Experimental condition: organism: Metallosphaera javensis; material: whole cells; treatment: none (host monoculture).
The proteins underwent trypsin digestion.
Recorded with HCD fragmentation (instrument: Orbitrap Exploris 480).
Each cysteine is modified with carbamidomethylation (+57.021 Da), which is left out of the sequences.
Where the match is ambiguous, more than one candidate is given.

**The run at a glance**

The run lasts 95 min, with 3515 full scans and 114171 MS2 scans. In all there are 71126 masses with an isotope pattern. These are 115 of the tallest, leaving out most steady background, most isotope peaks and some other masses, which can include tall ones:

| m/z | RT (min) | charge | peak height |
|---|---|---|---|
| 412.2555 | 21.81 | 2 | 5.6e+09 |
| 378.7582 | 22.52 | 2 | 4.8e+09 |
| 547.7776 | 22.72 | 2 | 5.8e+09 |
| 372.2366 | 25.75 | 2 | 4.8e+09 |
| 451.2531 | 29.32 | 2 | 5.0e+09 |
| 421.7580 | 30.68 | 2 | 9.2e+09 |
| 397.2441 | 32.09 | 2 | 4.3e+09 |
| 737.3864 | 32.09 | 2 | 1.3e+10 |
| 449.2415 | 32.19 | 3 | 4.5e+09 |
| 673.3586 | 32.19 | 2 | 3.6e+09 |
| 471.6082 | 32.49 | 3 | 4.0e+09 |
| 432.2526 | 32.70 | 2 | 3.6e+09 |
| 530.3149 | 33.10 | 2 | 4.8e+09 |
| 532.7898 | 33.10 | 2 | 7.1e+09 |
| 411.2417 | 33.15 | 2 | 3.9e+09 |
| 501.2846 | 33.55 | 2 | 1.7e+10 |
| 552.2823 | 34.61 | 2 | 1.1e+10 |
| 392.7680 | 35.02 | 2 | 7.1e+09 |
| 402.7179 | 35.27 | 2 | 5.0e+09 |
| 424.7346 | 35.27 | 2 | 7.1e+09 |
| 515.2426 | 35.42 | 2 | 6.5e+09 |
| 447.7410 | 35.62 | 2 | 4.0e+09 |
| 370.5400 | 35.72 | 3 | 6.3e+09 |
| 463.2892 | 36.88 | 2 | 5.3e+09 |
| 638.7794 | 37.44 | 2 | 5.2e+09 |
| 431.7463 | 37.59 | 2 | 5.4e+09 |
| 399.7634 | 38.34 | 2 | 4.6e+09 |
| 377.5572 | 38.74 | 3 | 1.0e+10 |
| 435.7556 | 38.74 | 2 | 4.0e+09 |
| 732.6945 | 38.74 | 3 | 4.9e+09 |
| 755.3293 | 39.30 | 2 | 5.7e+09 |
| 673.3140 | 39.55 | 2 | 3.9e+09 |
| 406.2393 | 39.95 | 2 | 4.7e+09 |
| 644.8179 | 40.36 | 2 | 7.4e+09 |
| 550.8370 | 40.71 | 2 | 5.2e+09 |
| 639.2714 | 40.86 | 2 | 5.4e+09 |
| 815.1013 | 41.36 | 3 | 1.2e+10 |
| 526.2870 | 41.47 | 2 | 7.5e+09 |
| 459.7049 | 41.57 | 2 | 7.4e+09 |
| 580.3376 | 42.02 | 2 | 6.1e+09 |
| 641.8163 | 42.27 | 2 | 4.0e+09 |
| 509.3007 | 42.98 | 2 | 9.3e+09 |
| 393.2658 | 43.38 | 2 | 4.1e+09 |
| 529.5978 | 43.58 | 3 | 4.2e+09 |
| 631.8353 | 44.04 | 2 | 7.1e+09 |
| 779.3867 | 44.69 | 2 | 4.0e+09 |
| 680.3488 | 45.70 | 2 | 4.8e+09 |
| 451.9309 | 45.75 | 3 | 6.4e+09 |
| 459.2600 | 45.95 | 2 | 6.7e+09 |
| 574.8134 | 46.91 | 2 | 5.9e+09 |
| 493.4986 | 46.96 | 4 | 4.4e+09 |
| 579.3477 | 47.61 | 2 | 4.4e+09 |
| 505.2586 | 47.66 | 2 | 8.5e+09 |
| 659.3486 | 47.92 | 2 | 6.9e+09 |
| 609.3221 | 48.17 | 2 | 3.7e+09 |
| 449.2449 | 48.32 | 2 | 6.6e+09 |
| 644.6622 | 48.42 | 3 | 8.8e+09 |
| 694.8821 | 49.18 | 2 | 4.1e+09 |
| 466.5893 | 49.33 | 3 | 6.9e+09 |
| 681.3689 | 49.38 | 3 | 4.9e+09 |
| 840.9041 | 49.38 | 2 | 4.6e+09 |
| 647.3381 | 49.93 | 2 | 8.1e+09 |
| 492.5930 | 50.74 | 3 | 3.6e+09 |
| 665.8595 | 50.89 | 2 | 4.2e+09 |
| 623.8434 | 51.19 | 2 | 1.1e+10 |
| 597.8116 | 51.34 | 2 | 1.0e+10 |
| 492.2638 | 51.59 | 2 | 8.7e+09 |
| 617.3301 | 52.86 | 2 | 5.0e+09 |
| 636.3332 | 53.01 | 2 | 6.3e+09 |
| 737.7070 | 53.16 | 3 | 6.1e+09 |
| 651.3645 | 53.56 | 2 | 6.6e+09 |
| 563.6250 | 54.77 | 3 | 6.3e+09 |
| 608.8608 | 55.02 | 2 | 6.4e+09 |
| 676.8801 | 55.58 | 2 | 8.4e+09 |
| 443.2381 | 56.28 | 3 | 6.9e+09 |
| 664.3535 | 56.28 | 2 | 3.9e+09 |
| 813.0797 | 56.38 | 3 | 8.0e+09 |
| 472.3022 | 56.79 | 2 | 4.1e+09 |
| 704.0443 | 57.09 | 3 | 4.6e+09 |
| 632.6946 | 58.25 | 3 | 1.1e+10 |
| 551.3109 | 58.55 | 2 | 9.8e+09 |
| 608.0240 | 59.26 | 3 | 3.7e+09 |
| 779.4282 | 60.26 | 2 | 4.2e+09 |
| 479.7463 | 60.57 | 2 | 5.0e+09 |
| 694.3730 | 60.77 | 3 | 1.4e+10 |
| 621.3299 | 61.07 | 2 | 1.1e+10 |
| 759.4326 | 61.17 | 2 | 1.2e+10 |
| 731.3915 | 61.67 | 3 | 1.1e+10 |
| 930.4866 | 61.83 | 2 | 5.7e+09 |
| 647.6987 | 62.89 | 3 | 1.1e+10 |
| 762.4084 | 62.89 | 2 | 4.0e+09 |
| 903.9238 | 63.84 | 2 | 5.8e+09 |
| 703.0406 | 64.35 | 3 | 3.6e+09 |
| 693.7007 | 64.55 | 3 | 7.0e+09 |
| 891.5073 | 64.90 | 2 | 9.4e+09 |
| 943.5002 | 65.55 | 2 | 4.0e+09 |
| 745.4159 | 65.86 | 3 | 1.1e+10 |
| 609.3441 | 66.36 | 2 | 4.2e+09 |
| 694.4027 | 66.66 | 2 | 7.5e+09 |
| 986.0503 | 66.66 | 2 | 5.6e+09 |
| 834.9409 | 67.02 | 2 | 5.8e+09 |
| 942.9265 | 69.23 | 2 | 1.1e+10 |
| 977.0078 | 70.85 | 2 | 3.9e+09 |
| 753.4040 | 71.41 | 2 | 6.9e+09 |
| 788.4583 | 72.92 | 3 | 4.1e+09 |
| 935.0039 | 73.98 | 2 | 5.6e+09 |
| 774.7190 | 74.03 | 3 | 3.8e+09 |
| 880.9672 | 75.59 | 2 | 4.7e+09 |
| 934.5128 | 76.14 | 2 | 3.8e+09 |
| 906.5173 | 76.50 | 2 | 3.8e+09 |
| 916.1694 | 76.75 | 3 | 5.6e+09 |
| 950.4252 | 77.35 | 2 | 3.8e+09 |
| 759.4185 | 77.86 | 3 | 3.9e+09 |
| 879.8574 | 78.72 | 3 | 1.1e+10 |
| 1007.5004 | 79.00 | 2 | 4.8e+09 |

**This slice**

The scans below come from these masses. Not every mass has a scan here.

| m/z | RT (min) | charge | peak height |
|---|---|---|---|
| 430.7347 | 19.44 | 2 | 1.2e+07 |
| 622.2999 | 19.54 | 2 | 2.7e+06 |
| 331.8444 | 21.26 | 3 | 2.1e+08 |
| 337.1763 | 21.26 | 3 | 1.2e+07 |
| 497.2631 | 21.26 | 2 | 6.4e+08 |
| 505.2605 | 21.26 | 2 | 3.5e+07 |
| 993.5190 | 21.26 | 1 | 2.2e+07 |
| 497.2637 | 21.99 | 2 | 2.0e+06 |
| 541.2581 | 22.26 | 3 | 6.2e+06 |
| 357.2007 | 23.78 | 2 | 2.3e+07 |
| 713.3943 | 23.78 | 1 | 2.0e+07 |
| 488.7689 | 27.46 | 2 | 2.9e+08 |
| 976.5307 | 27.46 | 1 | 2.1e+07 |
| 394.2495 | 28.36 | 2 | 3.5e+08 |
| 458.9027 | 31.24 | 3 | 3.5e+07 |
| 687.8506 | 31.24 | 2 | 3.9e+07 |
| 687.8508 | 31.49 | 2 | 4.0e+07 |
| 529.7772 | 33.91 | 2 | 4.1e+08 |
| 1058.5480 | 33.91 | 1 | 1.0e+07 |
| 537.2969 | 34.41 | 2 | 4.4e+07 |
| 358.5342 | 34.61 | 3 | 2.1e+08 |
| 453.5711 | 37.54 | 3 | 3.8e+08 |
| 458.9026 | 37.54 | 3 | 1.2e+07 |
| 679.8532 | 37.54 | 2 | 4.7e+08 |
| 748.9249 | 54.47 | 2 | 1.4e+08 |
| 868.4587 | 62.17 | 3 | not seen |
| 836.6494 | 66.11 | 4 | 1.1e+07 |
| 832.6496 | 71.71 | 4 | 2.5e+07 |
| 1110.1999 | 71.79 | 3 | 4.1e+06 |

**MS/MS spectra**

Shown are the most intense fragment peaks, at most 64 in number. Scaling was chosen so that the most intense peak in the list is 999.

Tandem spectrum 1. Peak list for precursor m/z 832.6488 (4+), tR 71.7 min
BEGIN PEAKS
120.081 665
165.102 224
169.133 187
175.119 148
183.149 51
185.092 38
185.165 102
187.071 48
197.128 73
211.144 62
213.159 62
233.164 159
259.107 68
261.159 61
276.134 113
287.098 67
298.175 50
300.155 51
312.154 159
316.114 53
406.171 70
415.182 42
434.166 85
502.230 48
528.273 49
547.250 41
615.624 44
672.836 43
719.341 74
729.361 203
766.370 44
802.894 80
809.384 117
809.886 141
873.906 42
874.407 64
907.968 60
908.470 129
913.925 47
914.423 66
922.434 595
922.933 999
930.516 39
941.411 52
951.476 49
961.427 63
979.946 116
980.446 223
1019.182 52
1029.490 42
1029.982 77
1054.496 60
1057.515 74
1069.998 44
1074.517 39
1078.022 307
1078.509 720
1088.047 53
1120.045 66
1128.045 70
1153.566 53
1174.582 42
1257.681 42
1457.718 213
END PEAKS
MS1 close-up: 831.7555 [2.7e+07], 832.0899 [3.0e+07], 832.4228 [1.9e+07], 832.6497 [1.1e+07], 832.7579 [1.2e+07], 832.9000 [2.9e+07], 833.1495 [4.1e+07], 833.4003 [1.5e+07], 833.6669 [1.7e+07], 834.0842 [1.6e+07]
Labelled peaks: 120.081 immonium F | 175.119 y1 | 259.107 a3 | 287.098 b3 | 300.155 internal GEI | 312.154 internal PVD | 316.114 internal EGE | 406.171 a4 | 415.182 internal VEGE | 434.166 b4 | 502.230 internal PFQE | 547.250 b5 | 672.836 y10++ | 809.384 y13++ | 809.886 y13++ isotope | 873.906 y14++ | 874.407 y14++ isotope | 913.925 y15-NH3++ | 914.423 y15-NH3++ isotope | 922.434 y15++ | 922.933 y15++ isotope | 961.427 b9 | 979.946 y16++ | 980.446 y16++ isotope | 1057.515 y8 | 1074.517 b10
Potential peptides: {"GDNFIVEGEIVPVDPESGEMRPFQELMHR": "high, 99%"}

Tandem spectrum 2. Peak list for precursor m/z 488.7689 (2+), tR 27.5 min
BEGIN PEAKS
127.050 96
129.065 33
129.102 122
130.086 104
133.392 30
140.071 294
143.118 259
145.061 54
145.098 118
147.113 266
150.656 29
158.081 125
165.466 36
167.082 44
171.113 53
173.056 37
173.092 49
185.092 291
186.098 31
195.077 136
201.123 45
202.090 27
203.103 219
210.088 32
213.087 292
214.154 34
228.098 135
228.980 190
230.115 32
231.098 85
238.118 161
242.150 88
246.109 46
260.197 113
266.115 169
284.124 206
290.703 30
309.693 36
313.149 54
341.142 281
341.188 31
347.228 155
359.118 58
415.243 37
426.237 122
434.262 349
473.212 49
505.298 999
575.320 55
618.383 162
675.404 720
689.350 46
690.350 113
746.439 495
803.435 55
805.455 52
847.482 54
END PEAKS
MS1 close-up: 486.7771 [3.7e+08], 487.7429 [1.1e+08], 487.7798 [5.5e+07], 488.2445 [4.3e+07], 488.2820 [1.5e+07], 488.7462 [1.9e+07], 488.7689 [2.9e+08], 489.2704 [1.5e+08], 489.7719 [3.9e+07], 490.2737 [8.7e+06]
Labelled peaks: 129.065 internal AG | 129.102 y1-H2O | 130.086 y1-NH3 | 143.118 internal GI-CO | 145.098 internal TA-CO | 147.113 y1 | 171.113 internal GI | 173.092 internal TA | 201.123 internal SL | 203.103 a2 | 213.087 b2-H2O | 228.098 internal ASS-H2O | 230.115 internal TAG | 231.098 b2 | 242.150 internal AGI | 246.109 internal ASS | 260.197 y2 | 284.124 b3-H2O | 309.693 y6++ | 341.142 b4-H2O | 347.228 y3 | 415.243 y9-H2O++ | 434.262 y4 | 505.298 y5 | 618.383 y6 | 675.404 y7 | 746.439 y8 | 847.482 y9
Potential peptides: {"ETAGIASSLK": "high, 99%"}

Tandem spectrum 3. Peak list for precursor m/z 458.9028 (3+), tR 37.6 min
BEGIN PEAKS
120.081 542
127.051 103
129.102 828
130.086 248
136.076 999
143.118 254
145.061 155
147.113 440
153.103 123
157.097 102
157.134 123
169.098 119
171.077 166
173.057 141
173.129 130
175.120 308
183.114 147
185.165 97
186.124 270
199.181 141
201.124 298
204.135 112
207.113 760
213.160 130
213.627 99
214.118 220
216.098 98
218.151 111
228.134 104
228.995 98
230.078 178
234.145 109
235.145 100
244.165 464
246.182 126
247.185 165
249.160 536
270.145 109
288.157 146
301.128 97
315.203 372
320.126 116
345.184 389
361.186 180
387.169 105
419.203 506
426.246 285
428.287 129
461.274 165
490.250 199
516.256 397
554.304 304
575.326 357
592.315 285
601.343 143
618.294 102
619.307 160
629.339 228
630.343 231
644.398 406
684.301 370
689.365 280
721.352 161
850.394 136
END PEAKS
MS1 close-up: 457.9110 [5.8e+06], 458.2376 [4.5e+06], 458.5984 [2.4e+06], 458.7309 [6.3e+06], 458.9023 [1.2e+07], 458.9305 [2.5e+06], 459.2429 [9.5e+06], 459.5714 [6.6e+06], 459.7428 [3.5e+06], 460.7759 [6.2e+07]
Labelled peaks: 120.081 immonium F | 175.120 y1 | 419.203 b3 | 426.246 y4-CH4SO | 490.250 y4 | 516.256 b4 | 554.304 y6-CH4SO | 601.343 a5 | 618.294 y6 | 629.339 b5
Potential peptides: {"RFDPLQGAPM(+15.99)AR": "fairly high, 90%"}

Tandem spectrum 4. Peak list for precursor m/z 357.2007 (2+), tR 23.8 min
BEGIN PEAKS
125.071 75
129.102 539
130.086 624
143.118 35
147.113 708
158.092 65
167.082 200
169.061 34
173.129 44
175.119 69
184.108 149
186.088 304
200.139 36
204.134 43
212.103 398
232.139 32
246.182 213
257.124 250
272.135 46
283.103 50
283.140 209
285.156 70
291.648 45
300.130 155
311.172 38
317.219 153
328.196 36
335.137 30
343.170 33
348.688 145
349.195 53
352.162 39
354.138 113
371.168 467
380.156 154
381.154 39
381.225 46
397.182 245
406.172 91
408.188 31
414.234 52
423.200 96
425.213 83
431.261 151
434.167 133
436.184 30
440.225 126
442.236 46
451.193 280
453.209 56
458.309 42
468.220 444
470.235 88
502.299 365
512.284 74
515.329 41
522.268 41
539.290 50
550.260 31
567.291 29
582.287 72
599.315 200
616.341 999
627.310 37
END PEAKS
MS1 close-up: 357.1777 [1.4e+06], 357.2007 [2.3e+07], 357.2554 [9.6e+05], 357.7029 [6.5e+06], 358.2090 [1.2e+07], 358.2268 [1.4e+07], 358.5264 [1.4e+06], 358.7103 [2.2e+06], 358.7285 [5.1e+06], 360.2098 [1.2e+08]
Labelled peaks: 129.102 y1-H2O | 130.086 y1-NH3 | 147.113 y1 | 158.092 internal NA-CO | 184.108 a2 | 186.088 internal NA | 212.103 b2 | 246.182 y2 | 257.124 internal ANA | 283.140 b3 | 285.156 internal NAV | 300.130 internal NAN | 317.219 y3 | 348.688 prec-NH3++ | 371.168 internal NANA | 380.156 b4-NH3 | 397.182 b4 | 414.234 y4-NH3 | 431.261 y4 | 440.225 a5 | 451.193 b5-NH3 | 468.220 b5 | 502.299 y5 | 539.290 a6 | 550.260 b6-NH3 | 567.291 b6 | 599.315 y6-NH3 | 616.341 y6
Potential peptides: {"PNANAVK": "high, 99%"}

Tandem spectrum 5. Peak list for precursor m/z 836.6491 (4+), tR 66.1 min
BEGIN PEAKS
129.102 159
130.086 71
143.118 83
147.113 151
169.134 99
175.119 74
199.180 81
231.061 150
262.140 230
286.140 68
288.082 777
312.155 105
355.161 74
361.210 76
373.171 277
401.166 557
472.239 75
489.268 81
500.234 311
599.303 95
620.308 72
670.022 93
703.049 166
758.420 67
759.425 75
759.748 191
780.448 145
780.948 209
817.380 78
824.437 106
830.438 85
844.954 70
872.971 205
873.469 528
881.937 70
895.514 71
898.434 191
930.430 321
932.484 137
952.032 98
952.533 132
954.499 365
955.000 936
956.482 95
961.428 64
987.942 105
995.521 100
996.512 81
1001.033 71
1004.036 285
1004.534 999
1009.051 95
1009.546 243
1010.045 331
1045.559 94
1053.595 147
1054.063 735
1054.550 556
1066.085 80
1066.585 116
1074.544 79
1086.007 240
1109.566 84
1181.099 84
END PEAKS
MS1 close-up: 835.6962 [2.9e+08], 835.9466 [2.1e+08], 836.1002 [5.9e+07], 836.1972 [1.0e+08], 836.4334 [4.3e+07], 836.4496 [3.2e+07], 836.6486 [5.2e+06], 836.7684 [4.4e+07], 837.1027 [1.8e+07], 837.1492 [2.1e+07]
Labelled peaks: 175.119 y1 | 817.380 y13++ | 898.434 y15-CH4SO++ | 930.430 y15++ | 961.428 b9 | 987.942 y16++ | 1086.007 y18++
Potential peptides: {"GDNFIVEGEIVPVDPESGEMRPFQELM(+15.99)HR": "low, 40%", "GDNFIVEGEIVPVDPESGEM(+15.99)RPFQELMHR": "very low, 20%"}
Too few site-determining ions to place the modification firmly.

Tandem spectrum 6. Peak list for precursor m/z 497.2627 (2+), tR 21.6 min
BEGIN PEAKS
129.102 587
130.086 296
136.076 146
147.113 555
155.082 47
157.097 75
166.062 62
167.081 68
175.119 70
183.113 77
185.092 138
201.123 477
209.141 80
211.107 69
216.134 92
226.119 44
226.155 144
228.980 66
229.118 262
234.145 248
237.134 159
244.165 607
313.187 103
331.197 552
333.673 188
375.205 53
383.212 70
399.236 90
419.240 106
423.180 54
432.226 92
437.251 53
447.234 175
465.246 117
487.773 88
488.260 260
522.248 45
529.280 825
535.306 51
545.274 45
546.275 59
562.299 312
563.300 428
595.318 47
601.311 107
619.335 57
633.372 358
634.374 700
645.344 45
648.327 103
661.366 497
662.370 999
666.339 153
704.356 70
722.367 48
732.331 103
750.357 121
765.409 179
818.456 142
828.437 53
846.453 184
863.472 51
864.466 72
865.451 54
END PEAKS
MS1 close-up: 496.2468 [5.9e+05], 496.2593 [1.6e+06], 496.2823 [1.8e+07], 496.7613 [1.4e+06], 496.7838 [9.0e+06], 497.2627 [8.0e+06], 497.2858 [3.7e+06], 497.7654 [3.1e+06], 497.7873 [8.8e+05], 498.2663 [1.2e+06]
Labelled peaks: 129.102 y1-H2O | 130.086 y1-NH3 | 147.113 y1 | 155.082 internal PG | 201.123 a2 | 209.141 internal VH-CO | 211.107 b2-H2O | 226.155 y2-H2O | 229.118 b2 | 237.134 internal VH | 244.165 y2 | 333.673 y6++ | 375.205 y3 | 423.180 internal HPGM | 432.226 y4 | 437.251 a4 | 447.234 b4-H2O | 465.246 b4 | 488.260 prec-H2O++ | 529.280 y5 | 562.299 b5 | 601.311 b6-H2O | 666.339 y6 | 722.367 a7 | 750.357 b7 | 765.409 y7
Potential peptides: {"EVVHPGMPK": "high, 99%"}

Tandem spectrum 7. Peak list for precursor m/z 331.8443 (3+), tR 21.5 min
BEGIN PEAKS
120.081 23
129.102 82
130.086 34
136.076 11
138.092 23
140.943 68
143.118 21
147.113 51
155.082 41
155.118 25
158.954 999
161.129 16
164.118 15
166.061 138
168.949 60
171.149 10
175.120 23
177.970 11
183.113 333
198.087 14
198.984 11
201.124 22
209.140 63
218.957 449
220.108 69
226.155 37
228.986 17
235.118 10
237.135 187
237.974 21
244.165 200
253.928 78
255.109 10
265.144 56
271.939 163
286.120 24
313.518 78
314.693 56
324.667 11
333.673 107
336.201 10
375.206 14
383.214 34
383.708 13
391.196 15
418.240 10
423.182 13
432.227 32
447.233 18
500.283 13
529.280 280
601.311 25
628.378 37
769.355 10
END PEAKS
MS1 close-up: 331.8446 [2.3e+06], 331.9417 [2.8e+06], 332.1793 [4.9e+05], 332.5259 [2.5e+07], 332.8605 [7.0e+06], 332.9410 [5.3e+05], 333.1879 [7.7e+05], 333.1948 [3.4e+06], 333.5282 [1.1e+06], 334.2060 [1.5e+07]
The same neutral mass as scan 6, at another charge and at about the same time. Shared peaks include scan 6's y1, y2, y3, y4, y5 and y6++.
Labelled peaks: 129.102 y1-H2O | 130.086 y1-NH3 | 147.113 y1 | 201.124 a2 | 226.155 y2-H2O | 244.165 y2 | 265.144 y5++ | 286.120 internal PGM | 333.673 y6++ | 336.201 internal VVH | 375.206 y3 | 423.182 internal HPGM | 432.227 y4 | 447.233 b4-H2O | 529.280 y5 | 601.311 b6-H2O
Potential peptides: {"EVVHPGMPK": "high, 99%"}

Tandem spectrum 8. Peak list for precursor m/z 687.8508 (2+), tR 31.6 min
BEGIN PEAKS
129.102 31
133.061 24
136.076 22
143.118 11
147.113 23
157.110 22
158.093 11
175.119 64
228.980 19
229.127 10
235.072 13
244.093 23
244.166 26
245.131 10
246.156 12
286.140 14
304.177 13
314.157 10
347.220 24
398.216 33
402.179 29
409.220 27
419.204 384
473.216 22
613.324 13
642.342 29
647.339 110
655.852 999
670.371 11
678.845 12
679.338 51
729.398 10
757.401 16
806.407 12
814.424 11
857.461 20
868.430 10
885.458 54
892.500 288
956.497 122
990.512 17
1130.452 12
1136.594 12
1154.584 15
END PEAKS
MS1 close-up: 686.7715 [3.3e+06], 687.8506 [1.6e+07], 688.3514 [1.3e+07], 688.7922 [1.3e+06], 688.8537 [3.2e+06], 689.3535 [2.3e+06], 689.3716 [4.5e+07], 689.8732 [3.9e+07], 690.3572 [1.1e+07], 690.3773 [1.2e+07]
Labelled peaks: 157.110 y1-H2O | 158.093 y1-NH3 | 175.119 y1 | 229.127 y2-NH3 | 246.156 y2 | 304.177 b2 | 402.179 b3-NH3 | 419.204 b3 | 473.216 y4-NH3 | 655.852 prec-CH4SO++ | 678.845 prec-H2O++ | 679.338 prec-NH3++ | 757.401 b6 | 814.424 b7 | 857.461 a8 | 868.430 b8-NH3 | 885.458 b8 | 892.500 y9-CH4SO | 956.497 y9
Potential peptides: {"RFDPLQGAPM(+15.99)AR": "high, 99%"}

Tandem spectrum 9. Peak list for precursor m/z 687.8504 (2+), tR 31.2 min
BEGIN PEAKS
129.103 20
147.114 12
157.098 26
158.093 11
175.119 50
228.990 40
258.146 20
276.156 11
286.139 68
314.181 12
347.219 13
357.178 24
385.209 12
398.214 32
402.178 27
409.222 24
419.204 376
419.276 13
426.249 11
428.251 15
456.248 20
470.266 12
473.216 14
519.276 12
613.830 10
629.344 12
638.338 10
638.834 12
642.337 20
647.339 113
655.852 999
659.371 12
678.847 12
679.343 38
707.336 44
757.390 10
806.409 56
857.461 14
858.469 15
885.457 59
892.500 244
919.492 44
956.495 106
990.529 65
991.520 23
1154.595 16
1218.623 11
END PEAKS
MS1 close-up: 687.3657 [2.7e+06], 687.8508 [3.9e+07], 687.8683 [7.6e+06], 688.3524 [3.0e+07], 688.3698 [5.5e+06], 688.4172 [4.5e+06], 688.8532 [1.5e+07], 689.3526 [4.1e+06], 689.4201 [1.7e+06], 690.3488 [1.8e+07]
The same neutral mass as scan 3, in a different charge state, but 6 min earlier. Shared peaks include that scan's b3, b5 and y1.
Labelled peaks: 158.093 y1-NH3 | 175.119 y1 | 402.178 b3-NH3 | 419.204 b3 | 426.249 y4-CH4SO | 473.216 y4-NH3 | 629.344 b5 | 655.852 prec-CH4SO++ | 678.847 prec-H2O++ | 679.343 prec-NH3++ | 757.390 b6 | 857.461 a8 | 858.469 a8 isotope | 885.457 b8 | 892.500 y9-CH4SO | 956.495 y9 | 1154.595 y11-CH4SO
Potential peptides: {"RFDPLQGAPM(+15.99)AR": "fairly high, 90%"}
Likely co-fragmented peptide: VGEVAIVGMKDEK, charge 2, m/z 687.87; its peaks: 147.114 y1 | 157.098 b2 | 276.156 y2 | 286.139 b3 | 385.209 b4 | 456.248 b5 | 519.276 y4 | 707.336 y6 | 806.409 y7 | 919.492 y8 | 990.529 y9

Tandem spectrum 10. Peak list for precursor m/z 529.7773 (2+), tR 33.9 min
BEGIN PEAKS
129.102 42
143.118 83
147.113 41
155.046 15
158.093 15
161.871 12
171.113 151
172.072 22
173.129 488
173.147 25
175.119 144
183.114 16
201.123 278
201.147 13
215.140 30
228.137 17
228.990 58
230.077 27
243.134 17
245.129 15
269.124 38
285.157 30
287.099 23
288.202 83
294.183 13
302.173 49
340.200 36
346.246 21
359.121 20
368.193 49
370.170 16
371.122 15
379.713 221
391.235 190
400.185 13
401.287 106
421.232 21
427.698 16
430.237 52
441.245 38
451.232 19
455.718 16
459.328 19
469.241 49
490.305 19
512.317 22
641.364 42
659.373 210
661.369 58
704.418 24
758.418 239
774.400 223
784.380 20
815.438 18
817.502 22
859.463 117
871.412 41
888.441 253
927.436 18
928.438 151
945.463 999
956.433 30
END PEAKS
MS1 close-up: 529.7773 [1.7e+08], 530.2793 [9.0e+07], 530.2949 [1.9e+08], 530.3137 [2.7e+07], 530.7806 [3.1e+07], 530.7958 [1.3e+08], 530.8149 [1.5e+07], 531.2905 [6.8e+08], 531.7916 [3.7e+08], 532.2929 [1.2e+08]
Labelled peaks: 143.118 a2 | 158.093 y1-NH3 | 171.113 b2 | 172.072 internal GN | 175.119 y1 | 215.140 internal EL-CO | 230.077 internal ND | 243.134 internal EL | 285.157 b3 | 287.099 internal GND | 288.202 y2 | 359.121 internal NDE | 400.185 b4 | 401.287 y3 | 512.317 y4-H2O | 641.364 y5-H2O | 659.373 y5 | 774.400 y6 | 871.412 y7-NH3 | 888.441 y7 | 928.438 y8-NH3 | 945.463 y8
Potential peptides: {"IGNDEELLR": "high, 99%"}

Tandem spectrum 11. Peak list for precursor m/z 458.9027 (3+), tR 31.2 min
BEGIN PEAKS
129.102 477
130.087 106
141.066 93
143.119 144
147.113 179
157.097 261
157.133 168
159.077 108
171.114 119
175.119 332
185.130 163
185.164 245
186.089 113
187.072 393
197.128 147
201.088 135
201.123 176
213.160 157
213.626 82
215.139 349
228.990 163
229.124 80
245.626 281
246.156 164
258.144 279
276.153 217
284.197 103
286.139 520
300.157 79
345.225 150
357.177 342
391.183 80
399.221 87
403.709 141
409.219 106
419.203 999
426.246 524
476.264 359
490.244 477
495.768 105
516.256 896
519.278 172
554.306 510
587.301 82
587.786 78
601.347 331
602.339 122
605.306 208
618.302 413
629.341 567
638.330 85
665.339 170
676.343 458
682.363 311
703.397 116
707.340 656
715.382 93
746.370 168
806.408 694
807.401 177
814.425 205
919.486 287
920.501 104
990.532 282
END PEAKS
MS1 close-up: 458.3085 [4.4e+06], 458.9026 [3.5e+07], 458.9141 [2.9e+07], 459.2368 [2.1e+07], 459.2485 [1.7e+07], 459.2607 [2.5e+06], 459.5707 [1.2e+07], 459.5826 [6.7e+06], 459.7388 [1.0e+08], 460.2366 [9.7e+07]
Same neutral mass as scan 9, in a different charge state and at about the same time. Recurring here: scan 9's b3, b5 and y1.
Labelled peaks: 175.119 y1 | 213.626 y4-CH4SO++ | 245.626 y4++ | 246.156 y2 | 419.203 b3 | 426.246 y4-CH4SO | 490.244 y4 | 516.256 b4 | 554.306 y6-CH4SO | 601.347 a5 | 618.302 y6 | 629.341 b5 | 682.363 y7-CH4SO | 814.425 b7
Potential peptides: {"RFDPLQGAPM(+15.99)AR": "high, 99%"}
Likely co-fragmented peptide: VGEVAIVGMKDEK, charge 3, m/z 458.91; its peaks: 147.113 y1 | 157.097 b2 | 276.153 y2 | 286.139 b3 | 391.183 y3 | 519.278 y4 | 707.340 y6 | 806.408 y7 | 919.486 y8 | 990.532 y9

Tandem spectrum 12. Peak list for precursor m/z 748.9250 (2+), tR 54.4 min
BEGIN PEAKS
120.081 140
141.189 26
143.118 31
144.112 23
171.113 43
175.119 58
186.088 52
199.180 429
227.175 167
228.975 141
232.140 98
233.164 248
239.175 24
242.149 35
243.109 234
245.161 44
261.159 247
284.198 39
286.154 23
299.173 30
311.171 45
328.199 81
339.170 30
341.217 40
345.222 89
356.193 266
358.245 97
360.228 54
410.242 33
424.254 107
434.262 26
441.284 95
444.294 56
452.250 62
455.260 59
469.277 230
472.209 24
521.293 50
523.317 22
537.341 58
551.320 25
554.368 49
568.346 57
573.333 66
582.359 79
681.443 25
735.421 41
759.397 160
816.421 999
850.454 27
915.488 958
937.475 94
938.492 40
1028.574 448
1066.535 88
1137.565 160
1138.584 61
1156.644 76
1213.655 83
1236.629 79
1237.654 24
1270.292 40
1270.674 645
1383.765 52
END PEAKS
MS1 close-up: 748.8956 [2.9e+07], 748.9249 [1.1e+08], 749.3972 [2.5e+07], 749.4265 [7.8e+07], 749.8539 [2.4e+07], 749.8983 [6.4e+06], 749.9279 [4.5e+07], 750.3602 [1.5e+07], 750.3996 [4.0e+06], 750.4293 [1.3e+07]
Labelled peaks: 143.118 internal LG-CO | 171.113 internal LG | 175.119 y1 | 186.088 internal GQ | 199.180 a2 | 227.175 b2 | 232.140 y2 | 242.149 internal QI | 243.109 internal GGQ | 284.198 b3 | 299.173 internal GQI | 328.199 y3-NH3 | 341.217 b4 | 345.222 y3 | 356.193 internal LGGQ | 441.284 a5 | 444.294 y4 | 452.250 b5-NH3 | 469.277 b5 | 554.368 a6 | 573.333 y5 | 582.359 b6 | 759.397 y7 | 816.421 y8 | 915.488 y9 | 1028.574 y10 | 1156.644 y11 | 1213.655 y12 | 1270.674 y13 | 1383.765 y14
Potential peptides: {"ILGGQIVGGEEVLGR": "high, 99%"}
Likely co-fragmented peptide: LFVAESDTLSSLSK, charge 2, m/z 748.90; its peaks: 261.159 b2 | 360.228 b3 | 434.262 y4 | 521.293 y5 | 735.421 y7 | 850.454 y8 | 1137.565 y11 | 1236.629 y12

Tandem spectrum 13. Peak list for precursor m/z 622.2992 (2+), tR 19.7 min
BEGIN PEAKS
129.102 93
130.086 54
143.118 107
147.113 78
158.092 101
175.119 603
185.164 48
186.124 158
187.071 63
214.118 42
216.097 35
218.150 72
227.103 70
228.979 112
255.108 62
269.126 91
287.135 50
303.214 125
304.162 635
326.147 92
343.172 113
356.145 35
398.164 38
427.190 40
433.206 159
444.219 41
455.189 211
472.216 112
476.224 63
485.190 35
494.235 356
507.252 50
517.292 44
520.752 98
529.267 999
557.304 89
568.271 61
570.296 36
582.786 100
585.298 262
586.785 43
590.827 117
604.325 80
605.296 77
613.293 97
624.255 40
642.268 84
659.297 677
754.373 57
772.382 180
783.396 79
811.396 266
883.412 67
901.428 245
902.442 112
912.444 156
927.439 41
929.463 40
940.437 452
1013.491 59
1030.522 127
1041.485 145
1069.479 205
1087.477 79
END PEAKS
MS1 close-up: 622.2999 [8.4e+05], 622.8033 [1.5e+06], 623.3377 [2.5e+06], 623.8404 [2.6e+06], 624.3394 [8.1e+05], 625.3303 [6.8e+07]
Labelled peaks: 158.092 y1-NH3 | 175.119 y1 | 187.071 b2 | 227.103 internal PE | 287.135 y2-NH3 | 304.162 y2 | 326.147 b3-NH3 | 343.172 b3 | 356.145 internal PEE | 433.206 y3 | 444.219 a4 | 455.189 b4-NH3 | 472.216 b4 | 485.190 internal PEEE | 520.752 y8-NH3++ | 529.267 y8++ | 557.304 a5 | 568.271 b5-NH3 | 585.298 b5 | 586.785 y9++ | 613.293 prec-H2O++ | 642.268 y5-NH3 | 659.297 y5 | 754.373 y6-H2O | 772.382 y6 | 783.396 a7 | 811.396 b7 | 883.412 y7-H2O | 901.428 y7 | 912.444 a8 | 940.437 b8 | 1041.485 a9 | 1069.479 b9
Potential peptides: {"ADREIPEEER": "high, 99%"}

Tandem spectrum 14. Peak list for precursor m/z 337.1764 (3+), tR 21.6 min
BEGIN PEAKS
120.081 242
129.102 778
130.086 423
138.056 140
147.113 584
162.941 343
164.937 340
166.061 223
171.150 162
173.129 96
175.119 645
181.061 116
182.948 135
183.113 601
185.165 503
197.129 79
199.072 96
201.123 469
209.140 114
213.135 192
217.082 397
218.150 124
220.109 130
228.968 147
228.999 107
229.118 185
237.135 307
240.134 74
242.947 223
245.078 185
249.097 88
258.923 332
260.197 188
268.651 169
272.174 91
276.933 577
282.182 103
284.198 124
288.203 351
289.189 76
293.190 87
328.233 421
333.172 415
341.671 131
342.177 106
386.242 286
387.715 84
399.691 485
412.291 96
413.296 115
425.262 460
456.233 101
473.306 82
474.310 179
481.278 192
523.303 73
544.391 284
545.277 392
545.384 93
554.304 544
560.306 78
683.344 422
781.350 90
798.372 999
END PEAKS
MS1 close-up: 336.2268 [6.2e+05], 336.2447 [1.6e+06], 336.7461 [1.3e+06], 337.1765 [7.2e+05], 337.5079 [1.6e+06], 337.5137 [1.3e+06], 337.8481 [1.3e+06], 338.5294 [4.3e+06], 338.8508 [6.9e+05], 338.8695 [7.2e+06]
Compared with scan 7, the neutral mass is about 16.00 Da heavier. Shared peaks include that scan's y1. Moved by the same mass, divided by the ion's charge: that scan's y5 to 545.277, y6++ to 341.671.
Labelled peaks: 129.102 y1-H2O | 130.086 y1-NH3 | 147.113 y1 | 201.123 a2 | 229.118 b2 | 341.671 y6++ | 481.278 y5-CH4SO | 545.277 y5
Potential peptides: {"EVVHPGM(+15.99)PK": "fairly high, 90%"}

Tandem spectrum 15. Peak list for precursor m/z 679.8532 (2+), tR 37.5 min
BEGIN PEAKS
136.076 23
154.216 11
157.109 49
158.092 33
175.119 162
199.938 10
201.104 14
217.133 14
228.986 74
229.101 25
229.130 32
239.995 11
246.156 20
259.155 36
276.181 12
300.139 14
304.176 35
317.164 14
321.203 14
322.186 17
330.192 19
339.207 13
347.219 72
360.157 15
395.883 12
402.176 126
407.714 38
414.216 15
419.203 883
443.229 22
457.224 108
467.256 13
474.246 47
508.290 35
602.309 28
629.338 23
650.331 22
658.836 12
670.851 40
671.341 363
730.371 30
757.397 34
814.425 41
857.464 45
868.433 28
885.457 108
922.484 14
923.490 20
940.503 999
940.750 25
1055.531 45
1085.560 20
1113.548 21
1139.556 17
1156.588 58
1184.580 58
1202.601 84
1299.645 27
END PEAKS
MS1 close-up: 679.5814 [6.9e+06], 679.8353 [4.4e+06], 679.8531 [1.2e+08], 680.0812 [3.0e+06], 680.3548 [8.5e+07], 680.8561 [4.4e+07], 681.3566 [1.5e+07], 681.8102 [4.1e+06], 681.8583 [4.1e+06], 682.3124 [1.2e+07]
Against scan 9, this peptide measures about 15.99 Da lighter. Shared peaks include scan 9's b3, b5, b6, b8 and y1. Shifted by that mass: scan 9's y9 to 940.503.
Labelled peaks: 157.109 y1-H2O | 158.092 y1-NH3 | 175.119 y1 | 201.104 internal PM-CO | 229.101 internal PM | 229.130 y2-NH3 | 246.156 y2 | 276.181 a2 | 300.139 internal APM | 304.176 b2 | 360.157 internal FDP | 402.176 b3-NH3 | 407.714 b7++ | 419.203 b3 | 443.229 b8++ | 457.224 y4-NH3 | 474.246 y4 | 602.309 y6 | 629.338 b5 | 670.851 prec-H2O++ | 671.341 prec-NH3++ | 730.371 y7 | 757.397 b6 | 814.425 b7 | 857.464 a8 | 868.433 b8-NH3 | 885.457 b8 | 940.503 y9 | 1055.531 y10 | 1085.560 a10 | 1113.548 b10 | 1156.588 a11 | 1184.580 b11 | 1202.601 y11
Potential peptides: {"RFDPLQGAPMAR": "high, 99%"}

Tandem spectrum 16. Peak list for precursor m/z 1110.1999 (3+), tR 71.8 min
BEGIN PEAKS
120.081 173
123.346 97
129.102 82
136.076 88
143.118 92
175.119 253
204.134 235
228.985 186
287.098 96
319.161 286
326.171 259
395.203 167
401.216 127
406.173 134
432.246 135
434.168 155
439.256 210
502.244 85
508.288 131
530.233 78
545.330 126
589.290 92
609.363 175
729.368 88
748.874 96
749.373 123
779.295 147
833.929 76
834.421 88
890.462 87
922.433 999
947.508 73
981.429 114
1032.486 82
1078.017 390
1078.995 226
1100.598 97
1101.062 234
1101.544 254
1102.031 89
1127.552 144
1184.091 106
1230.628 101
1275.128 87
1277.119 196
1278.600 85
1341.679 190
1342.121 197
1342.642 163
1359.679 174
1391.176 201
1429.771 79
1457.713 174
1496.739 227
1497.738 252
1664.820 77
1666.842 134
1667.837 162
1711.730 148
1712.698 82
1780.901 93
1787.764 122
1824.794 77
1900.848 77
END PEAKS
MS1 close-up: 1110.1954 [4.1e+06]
Labelled peaks: 120.081 immonium F | 175.119 y1 | 287.098 b3 | 406.173 a4 | 434.168 b4 | 439.256 internal EIVP | 530.233 b5-NH3 | 922.433 y15++ | 1078.017 y18++ | 1127.552 y19++ | 1184.091 y20++ | 1277.119 y22++ | 1391.176 y24++
Potential peptides: {"GDNFIVEGEIVPVDPESGEMRPFQELMHR with an M+1 precursor": "fairly high, 90%"}

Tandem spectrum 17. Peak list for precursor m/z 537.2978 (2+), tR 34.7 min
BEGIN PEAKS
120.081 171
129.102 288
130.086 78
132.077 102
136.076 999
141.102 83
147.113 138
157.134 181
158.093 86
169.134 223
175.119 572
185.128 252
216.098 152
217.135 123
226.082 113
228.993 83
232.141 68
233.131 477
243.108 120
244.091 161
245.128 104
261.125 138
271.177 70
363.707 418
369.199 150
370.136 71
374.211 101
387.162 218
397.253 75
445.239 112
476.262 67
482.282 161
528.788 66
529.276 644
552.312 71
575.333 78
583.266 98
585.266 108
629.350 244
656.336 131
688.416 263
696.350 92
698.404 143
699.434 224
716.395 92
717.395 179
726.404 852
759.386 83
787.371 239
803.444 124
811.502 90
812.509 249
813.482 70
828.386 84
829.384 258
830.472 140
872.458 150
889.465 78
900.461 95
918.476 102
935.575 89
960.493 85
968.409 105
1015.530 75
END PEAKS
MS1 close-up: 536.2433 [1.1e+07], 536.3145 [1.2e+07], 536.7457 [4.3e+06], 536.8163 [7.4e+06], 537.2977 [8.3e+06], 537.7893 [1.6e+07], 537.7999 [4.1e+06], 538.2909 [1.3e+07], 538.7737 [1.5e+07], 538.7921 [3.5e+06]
Labelled peaks: 120.081 immonium F | 136.076 immonium Y | 157.134 a2 | 158.093 y1-NH3 | 175.119 y1 | 185.128 b2 | 217.135 internal PF-CO | 232.141 y2 | 233.131 y4-NH3++ | 245.128 internal PF | 261.125 internal YP | 363.707 y6++ | 369.199 y3 | 445.239 b4 | 482.282 y4 | 528.788 prec-NH3++ | 629.350 y5 | 726.404 y6 | 889.465 y7 | 960.493 y8
Potential peptides: {"LAYPFIHGR": "high, 99%"}

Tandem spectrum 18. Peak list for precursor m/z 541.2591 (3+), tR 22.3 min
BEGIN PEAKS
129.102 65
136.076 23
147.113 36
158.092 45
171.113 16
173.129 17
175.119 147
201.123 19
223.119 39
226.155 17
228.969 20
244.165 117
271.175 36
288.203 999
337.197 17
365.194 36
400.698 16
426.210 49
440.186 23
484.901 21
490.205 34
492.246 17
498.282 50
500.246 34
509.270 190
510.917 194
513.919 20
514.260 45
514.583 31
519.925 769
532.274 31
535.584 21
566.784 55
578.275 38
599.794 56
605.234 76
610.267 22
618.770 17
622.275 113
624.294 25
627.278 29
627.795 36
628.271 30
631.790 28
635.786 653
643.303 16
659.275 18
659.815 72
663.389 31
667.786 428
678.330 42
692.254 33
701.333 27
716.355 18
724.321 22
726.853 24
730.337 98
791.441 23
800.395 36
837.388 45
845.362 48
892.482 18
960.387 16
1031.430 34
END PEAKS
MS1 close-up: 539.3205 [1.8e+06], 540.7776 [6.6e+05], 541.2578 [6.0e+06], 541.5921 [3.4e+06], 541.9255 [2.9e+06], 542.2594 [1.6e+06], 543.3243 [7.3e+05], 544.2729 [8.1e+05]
Labelled peaks: 158.092 y1-NH3 | 173.129 internal SL-CO | 175.119 y1 | 201.123 internal SL | 271.175 y2-NH3 | 288.203 y2 | 400.698 y6-NH3++ | 426.210 b4-CH4SO | 490.205 b4 | 492.246 y12+++ | 509.270 y8++ | 514.260 y4-H2O | 519.925 prec-CH4SO+++ | 532.274 y4 | 535.584 prec-NH3+++ | 566.784 y9++ | 605.234 b5 | 610.267 b10++ | 624.294 y10++ | 628.271 b6-CH4SO | 643.303 y5-H2O | 659.275 b11-NH3++ | 659.815 y11++ | 667.786 b11++ | 724.321 b12++ | 800.395 y6-NH3
Potential peptides: {"M(+15.99)RADDSLREEDLR": "high, 99%"}

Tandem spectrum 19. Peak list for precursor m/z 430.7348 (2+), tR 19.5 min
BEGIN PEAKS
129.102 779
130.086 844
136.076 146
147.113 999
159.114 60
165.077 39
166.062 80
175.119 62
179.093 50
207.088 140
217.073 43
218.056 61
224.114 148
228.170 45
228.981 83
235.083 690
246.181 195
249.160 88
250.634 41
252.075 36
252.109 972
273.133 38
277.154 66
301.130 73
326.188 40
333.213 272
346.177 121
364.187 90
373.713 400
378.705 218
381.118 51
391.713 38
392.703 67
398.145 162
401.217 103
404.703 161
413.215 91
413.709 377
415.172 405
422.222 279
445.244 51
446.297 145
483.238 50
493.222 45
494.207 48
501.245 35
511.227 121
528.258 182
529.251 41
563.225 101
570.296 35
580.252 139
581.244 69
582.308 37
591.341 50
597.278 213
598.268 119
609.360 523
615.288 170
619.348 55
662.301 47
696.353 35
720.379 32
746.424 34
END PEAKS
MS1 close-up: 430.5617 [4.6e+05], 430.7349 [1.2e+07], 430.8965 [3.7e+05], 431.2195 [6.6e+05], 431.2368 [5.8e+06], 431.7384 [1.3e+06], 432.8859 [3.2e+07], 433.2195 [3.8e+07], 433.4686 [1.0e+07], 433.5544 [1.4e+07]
Labelled peaks: 129.102 y1-H2O | 130.086 y1-NH3 | 136.076 immonium Y | 147.113 y1 | 224.114 a2 | 228.170 y2-H2O | 235.083 b2-NH3 | 246.181 y2 | 249.160 internal YI-CO | 252.109 b2 | 273.133 internal HY-CO | 277.154 internal YI | 301.130 internal HY | 333.213 y3 | 346.177 internal YIS-H2O | 364.187 internal YIS | 373.713 y6++ | 398.145 b3-NH3 | 415.172 b3 | 422.222 prec-NH3++ | 446.297 y4 | 501.245 internal HYIS | 511.227 b4-NH3 | 528.258 b4 | 597.278 b5-H2O | 609.360 y5 | 615.288 b5 | 696.353 b6-H2O | 746.424 y6
Potential peptides: {"NHYISVK": "high, 99%"}

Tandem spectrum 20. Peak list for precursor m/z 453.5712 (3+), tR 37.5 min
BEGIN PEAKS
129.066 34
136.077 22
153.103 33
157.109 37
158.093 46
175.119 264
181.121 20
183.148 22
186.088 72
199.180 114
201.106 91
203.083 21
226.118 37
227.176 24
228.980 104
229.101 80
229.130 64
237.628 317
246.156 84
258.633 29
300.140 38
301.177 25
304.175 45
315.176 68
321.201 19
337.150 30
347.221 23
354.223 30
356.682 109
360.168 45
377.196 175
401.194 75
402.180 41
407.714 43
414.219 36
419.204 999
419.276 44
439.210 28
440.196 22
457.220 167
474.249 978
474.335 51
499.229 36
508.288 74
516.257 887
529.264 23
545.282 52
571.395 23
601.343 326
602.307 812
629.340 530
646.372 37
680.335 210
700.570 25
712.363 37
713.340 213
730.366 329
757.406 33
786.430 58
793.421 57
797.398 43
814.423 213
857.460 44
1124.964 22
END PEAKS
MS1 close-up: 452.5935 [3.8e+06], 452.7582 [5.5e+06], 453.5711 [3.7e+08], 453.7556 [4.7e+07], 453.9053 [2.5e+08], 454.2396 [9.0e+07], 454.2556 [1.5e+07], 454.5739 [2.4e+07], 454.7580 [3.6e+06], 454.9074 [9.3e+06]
The same neutral mass as scan 15, in a different charge state and at about the same time. Recurring here: scan 15's b6, b7, b7++, y1, y2, y4, y6 and y7.
Labelled peaks: 129.066 internal GA | 157.109 y1-H2O | 158.093 y1-NH3 | 175.119 y1 | 186.088 internal QG | 201.106 internal PM-CO | 203.083 internal MA | 226.118 internal GAP | 229.101 internal PM | 229.130 y2-NH3 | 237.628 y4++ | 246.156 y2 | 258.633 b4++ | 300.140 internal APM | 304.175 b2 | 315.176 b5++ | 360.168 y3-NH3 | 377.196 y3 | 401.194 b3-H2O | 402.180 b3-NH3 | 407.714 b7++ | 419.204 b3 | 457.220 y4-NH3 | 474.249 y4 | 499.229 b4-NH3 | 516.257 b4 | 545.282 y5 | 601.343 a5 | 602.307 y6 | 629.340 b5 | 713.340 y7-NH3 | 730.366 y7 | 757.406 b6 | 786.430 a7 | 797.398 b7-NH3 | 814.423 b7
Potential peptides: {"RFDPLQGAPMAR": "high, 99%"}

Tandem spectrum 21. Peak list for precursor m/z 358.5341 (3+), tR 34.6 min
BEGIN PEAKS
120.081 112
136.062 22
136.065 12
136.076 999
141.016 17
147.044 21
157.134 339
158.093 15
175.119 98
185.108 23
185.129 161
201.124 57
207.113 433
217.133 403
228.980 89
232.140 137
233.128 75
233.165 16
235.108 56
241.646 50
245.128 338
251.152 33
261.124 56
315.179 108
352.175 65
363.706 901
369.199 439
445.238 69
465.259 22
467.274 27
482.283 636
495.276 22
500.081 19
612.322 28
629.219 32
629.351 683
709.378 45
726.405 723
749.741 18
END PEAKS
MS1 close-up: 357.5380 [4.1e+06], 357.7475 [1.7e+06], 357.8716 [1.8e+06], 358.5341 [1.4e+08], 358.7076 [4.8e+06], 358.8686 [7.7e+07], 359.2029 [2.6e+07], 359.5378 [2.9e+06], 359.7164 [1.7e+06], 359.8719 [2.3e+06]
The same neutral mass as scan 17, at another charge and at about the same time. Shared peaks include that scan's b2, y1, y2, y3, y4, y5, y6 and y6++.
Labelled peaks: 120.081 immonium F | 136.076 immonium Y | 157.134 a2 | 158.093 y1-NH3 | 175.119 y1 | 185.129 b2 | 207.113 internal AY-CO | 217.133 internal PF-CO | 232.140 y2 | 233.128 internal YP-CO | 235.108 internal AY | 241.646 y4++ | 245.128 internal PF | 251.152 internal IH | 261.124 internal YP | 315.179 y5++ | 352.175 y3-NH3 | 363.706 y6++ | 369.199 y3 | 465.259 y4-NH3 | 482.283 y4 | 612.322 y5-NH3 | 629.351 y5 | 709.378 y6-NH3 | 726.405 y6
Potential peptides: {"LAYPFIHGR": "high, 99%"}

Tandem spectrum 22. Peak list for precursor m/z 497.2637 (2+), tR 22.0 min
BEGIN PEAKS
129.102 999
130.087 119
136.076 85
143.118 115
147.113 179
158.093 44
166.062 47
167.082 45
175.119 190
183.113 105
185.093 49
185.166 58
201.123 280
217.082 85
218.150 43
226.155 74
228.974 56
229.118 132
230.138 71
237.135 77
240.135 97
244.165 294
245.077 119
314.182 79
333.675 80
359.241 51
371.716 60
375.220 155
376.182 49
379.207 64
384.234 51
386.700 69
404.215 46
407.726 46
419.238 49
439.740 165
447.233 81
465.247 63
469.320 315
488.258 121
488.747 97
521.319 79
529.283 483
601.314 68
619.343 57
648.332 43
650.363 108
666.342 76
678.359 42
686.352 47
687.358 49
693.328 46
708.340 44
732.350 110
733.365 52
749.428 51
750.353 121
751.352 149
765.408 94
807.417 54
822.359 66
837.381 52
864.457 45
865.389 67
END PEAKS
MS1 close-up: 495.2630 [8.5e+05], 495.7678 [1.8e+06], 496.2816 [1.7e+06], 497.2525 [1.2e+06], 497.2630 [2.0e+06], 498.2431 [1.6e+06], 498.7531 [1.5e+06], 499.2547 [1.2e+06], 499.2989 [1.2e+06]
The same neutral mass as scan 7, in a different charge state and at about the same time. Shared peaks include scan 7's y1, y2, y5 and y6++.
Labelled peaks: 129.102 y1-H2O | 130.087 y1-NH3 | 147.113 y1 | 201.123 a2 | 226.155 y2-H2O | 229.118 b2 | 244.165 y2 | 333.675 y6++ | 447.233 b4-H2O | 465.247 b4 | 488.258 prec-H2O++ | 488.747 prec-NH3++ | 529.283 y5 | 601.314 b6-H2O | 666.342 y6 | 732.350 b7-H2O | 750.353 b7 | 765.408 y7
Potential peptides: {"EVVHPGMPK": "high, 99%"}

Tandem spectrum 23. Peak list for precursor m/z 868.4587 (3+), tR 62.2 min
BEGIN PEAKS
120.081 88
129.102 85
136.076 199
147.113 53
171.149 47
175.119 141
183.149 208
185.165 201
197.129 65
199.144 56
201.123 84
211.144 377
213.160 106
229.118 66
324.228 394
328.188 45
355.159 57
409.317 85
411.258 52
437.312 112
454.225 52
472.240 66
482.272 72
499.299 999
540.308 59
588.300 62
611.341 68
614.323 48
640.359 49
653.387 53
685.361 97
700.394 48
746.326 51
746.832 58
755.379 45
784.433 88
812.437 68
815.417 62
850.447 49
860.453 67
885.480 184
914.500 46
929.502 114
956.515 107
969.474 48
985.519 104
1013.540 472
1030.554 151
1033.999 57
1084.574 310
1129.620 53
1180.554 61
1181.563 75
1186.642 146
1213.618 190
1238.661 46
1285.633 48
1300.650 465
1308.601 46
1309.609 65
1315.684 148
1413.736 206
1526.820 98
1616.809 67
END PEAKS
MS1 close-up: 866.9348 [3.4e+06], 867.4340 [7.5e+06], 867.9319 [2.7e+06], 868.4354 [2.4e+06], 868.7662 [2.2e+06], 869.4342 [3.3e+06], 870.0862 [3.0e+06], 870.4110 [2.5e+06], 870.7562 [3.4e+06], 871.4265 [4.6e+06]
Labelled peaks: nothing assigned
Potential peptides: no reliable match

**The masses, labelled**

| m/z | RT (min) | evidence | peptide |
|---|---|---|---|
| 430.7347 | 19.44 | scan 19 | NHYISVK |
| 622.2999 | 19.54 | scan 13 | ADREIPEEER |
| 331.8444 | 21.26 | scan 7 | EVVHPGMPK |
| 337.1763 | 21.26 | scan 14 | EVVHPGM(+15.99)PK |
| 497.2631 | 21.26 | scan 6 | EVVHPGMPK |
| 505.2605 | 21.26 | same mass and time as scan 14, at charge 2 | EVVHPGM(+15.99)PK |
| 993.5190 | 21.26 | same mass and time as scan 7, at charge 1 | EVVHPGMPK |
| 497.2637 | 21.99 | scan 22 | EVVHPGMPK |
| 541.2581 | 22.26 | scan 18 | M(+15.99)RADDSLREEDLR |
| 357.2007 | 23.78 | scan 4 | PNANAVK |
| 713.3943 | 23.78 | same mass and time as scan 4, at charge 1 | PNANAVK |
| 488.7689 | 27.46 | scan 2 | ETAGIASSLK |
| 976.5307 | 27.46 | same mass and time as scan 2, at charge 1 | ETAGIASSLK |
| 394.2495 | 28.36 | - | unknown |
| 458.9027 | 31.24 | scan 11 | RFDPLQGAPM(+15.99)AR |
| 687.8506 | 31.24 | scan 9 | RFDPLQGAPM(+15.99)AR |
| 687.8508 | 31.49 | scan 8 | RFDPLQGAPM(+15.99)AR |
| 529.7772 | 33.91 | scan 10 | IGNDEELLR |
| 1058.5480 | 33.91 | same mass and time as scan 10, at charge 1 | IGNDEELLR |
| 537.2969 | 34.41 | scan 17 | LAYPFIHGR |
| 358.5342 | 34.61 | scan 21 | LAYPFIHGR |
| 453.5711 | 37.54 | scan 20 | RFDPLQGAPMAR |
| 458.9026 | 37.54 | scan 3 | RFDPLQGAPM(+15.99)AR |
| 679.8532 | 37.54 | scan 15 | RFDPLQGAPMAR |
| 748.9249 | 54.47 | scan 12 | ILGGQIVGGEEVLGR |
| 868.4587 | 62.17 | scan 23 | unknown |
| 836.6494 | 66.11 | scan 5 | GDNFIVEGEIVPVDPESGEMRPFQELM(+15.99)HR (only a guess) |
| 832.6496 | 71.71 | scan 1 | GDNFIVEGEIVPVDPESGEMRPFQELMHR |
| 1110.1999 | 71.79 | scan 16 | GDNFIVEGEIVPVDPESGEMRPFQELMHR with an M+1 precursor |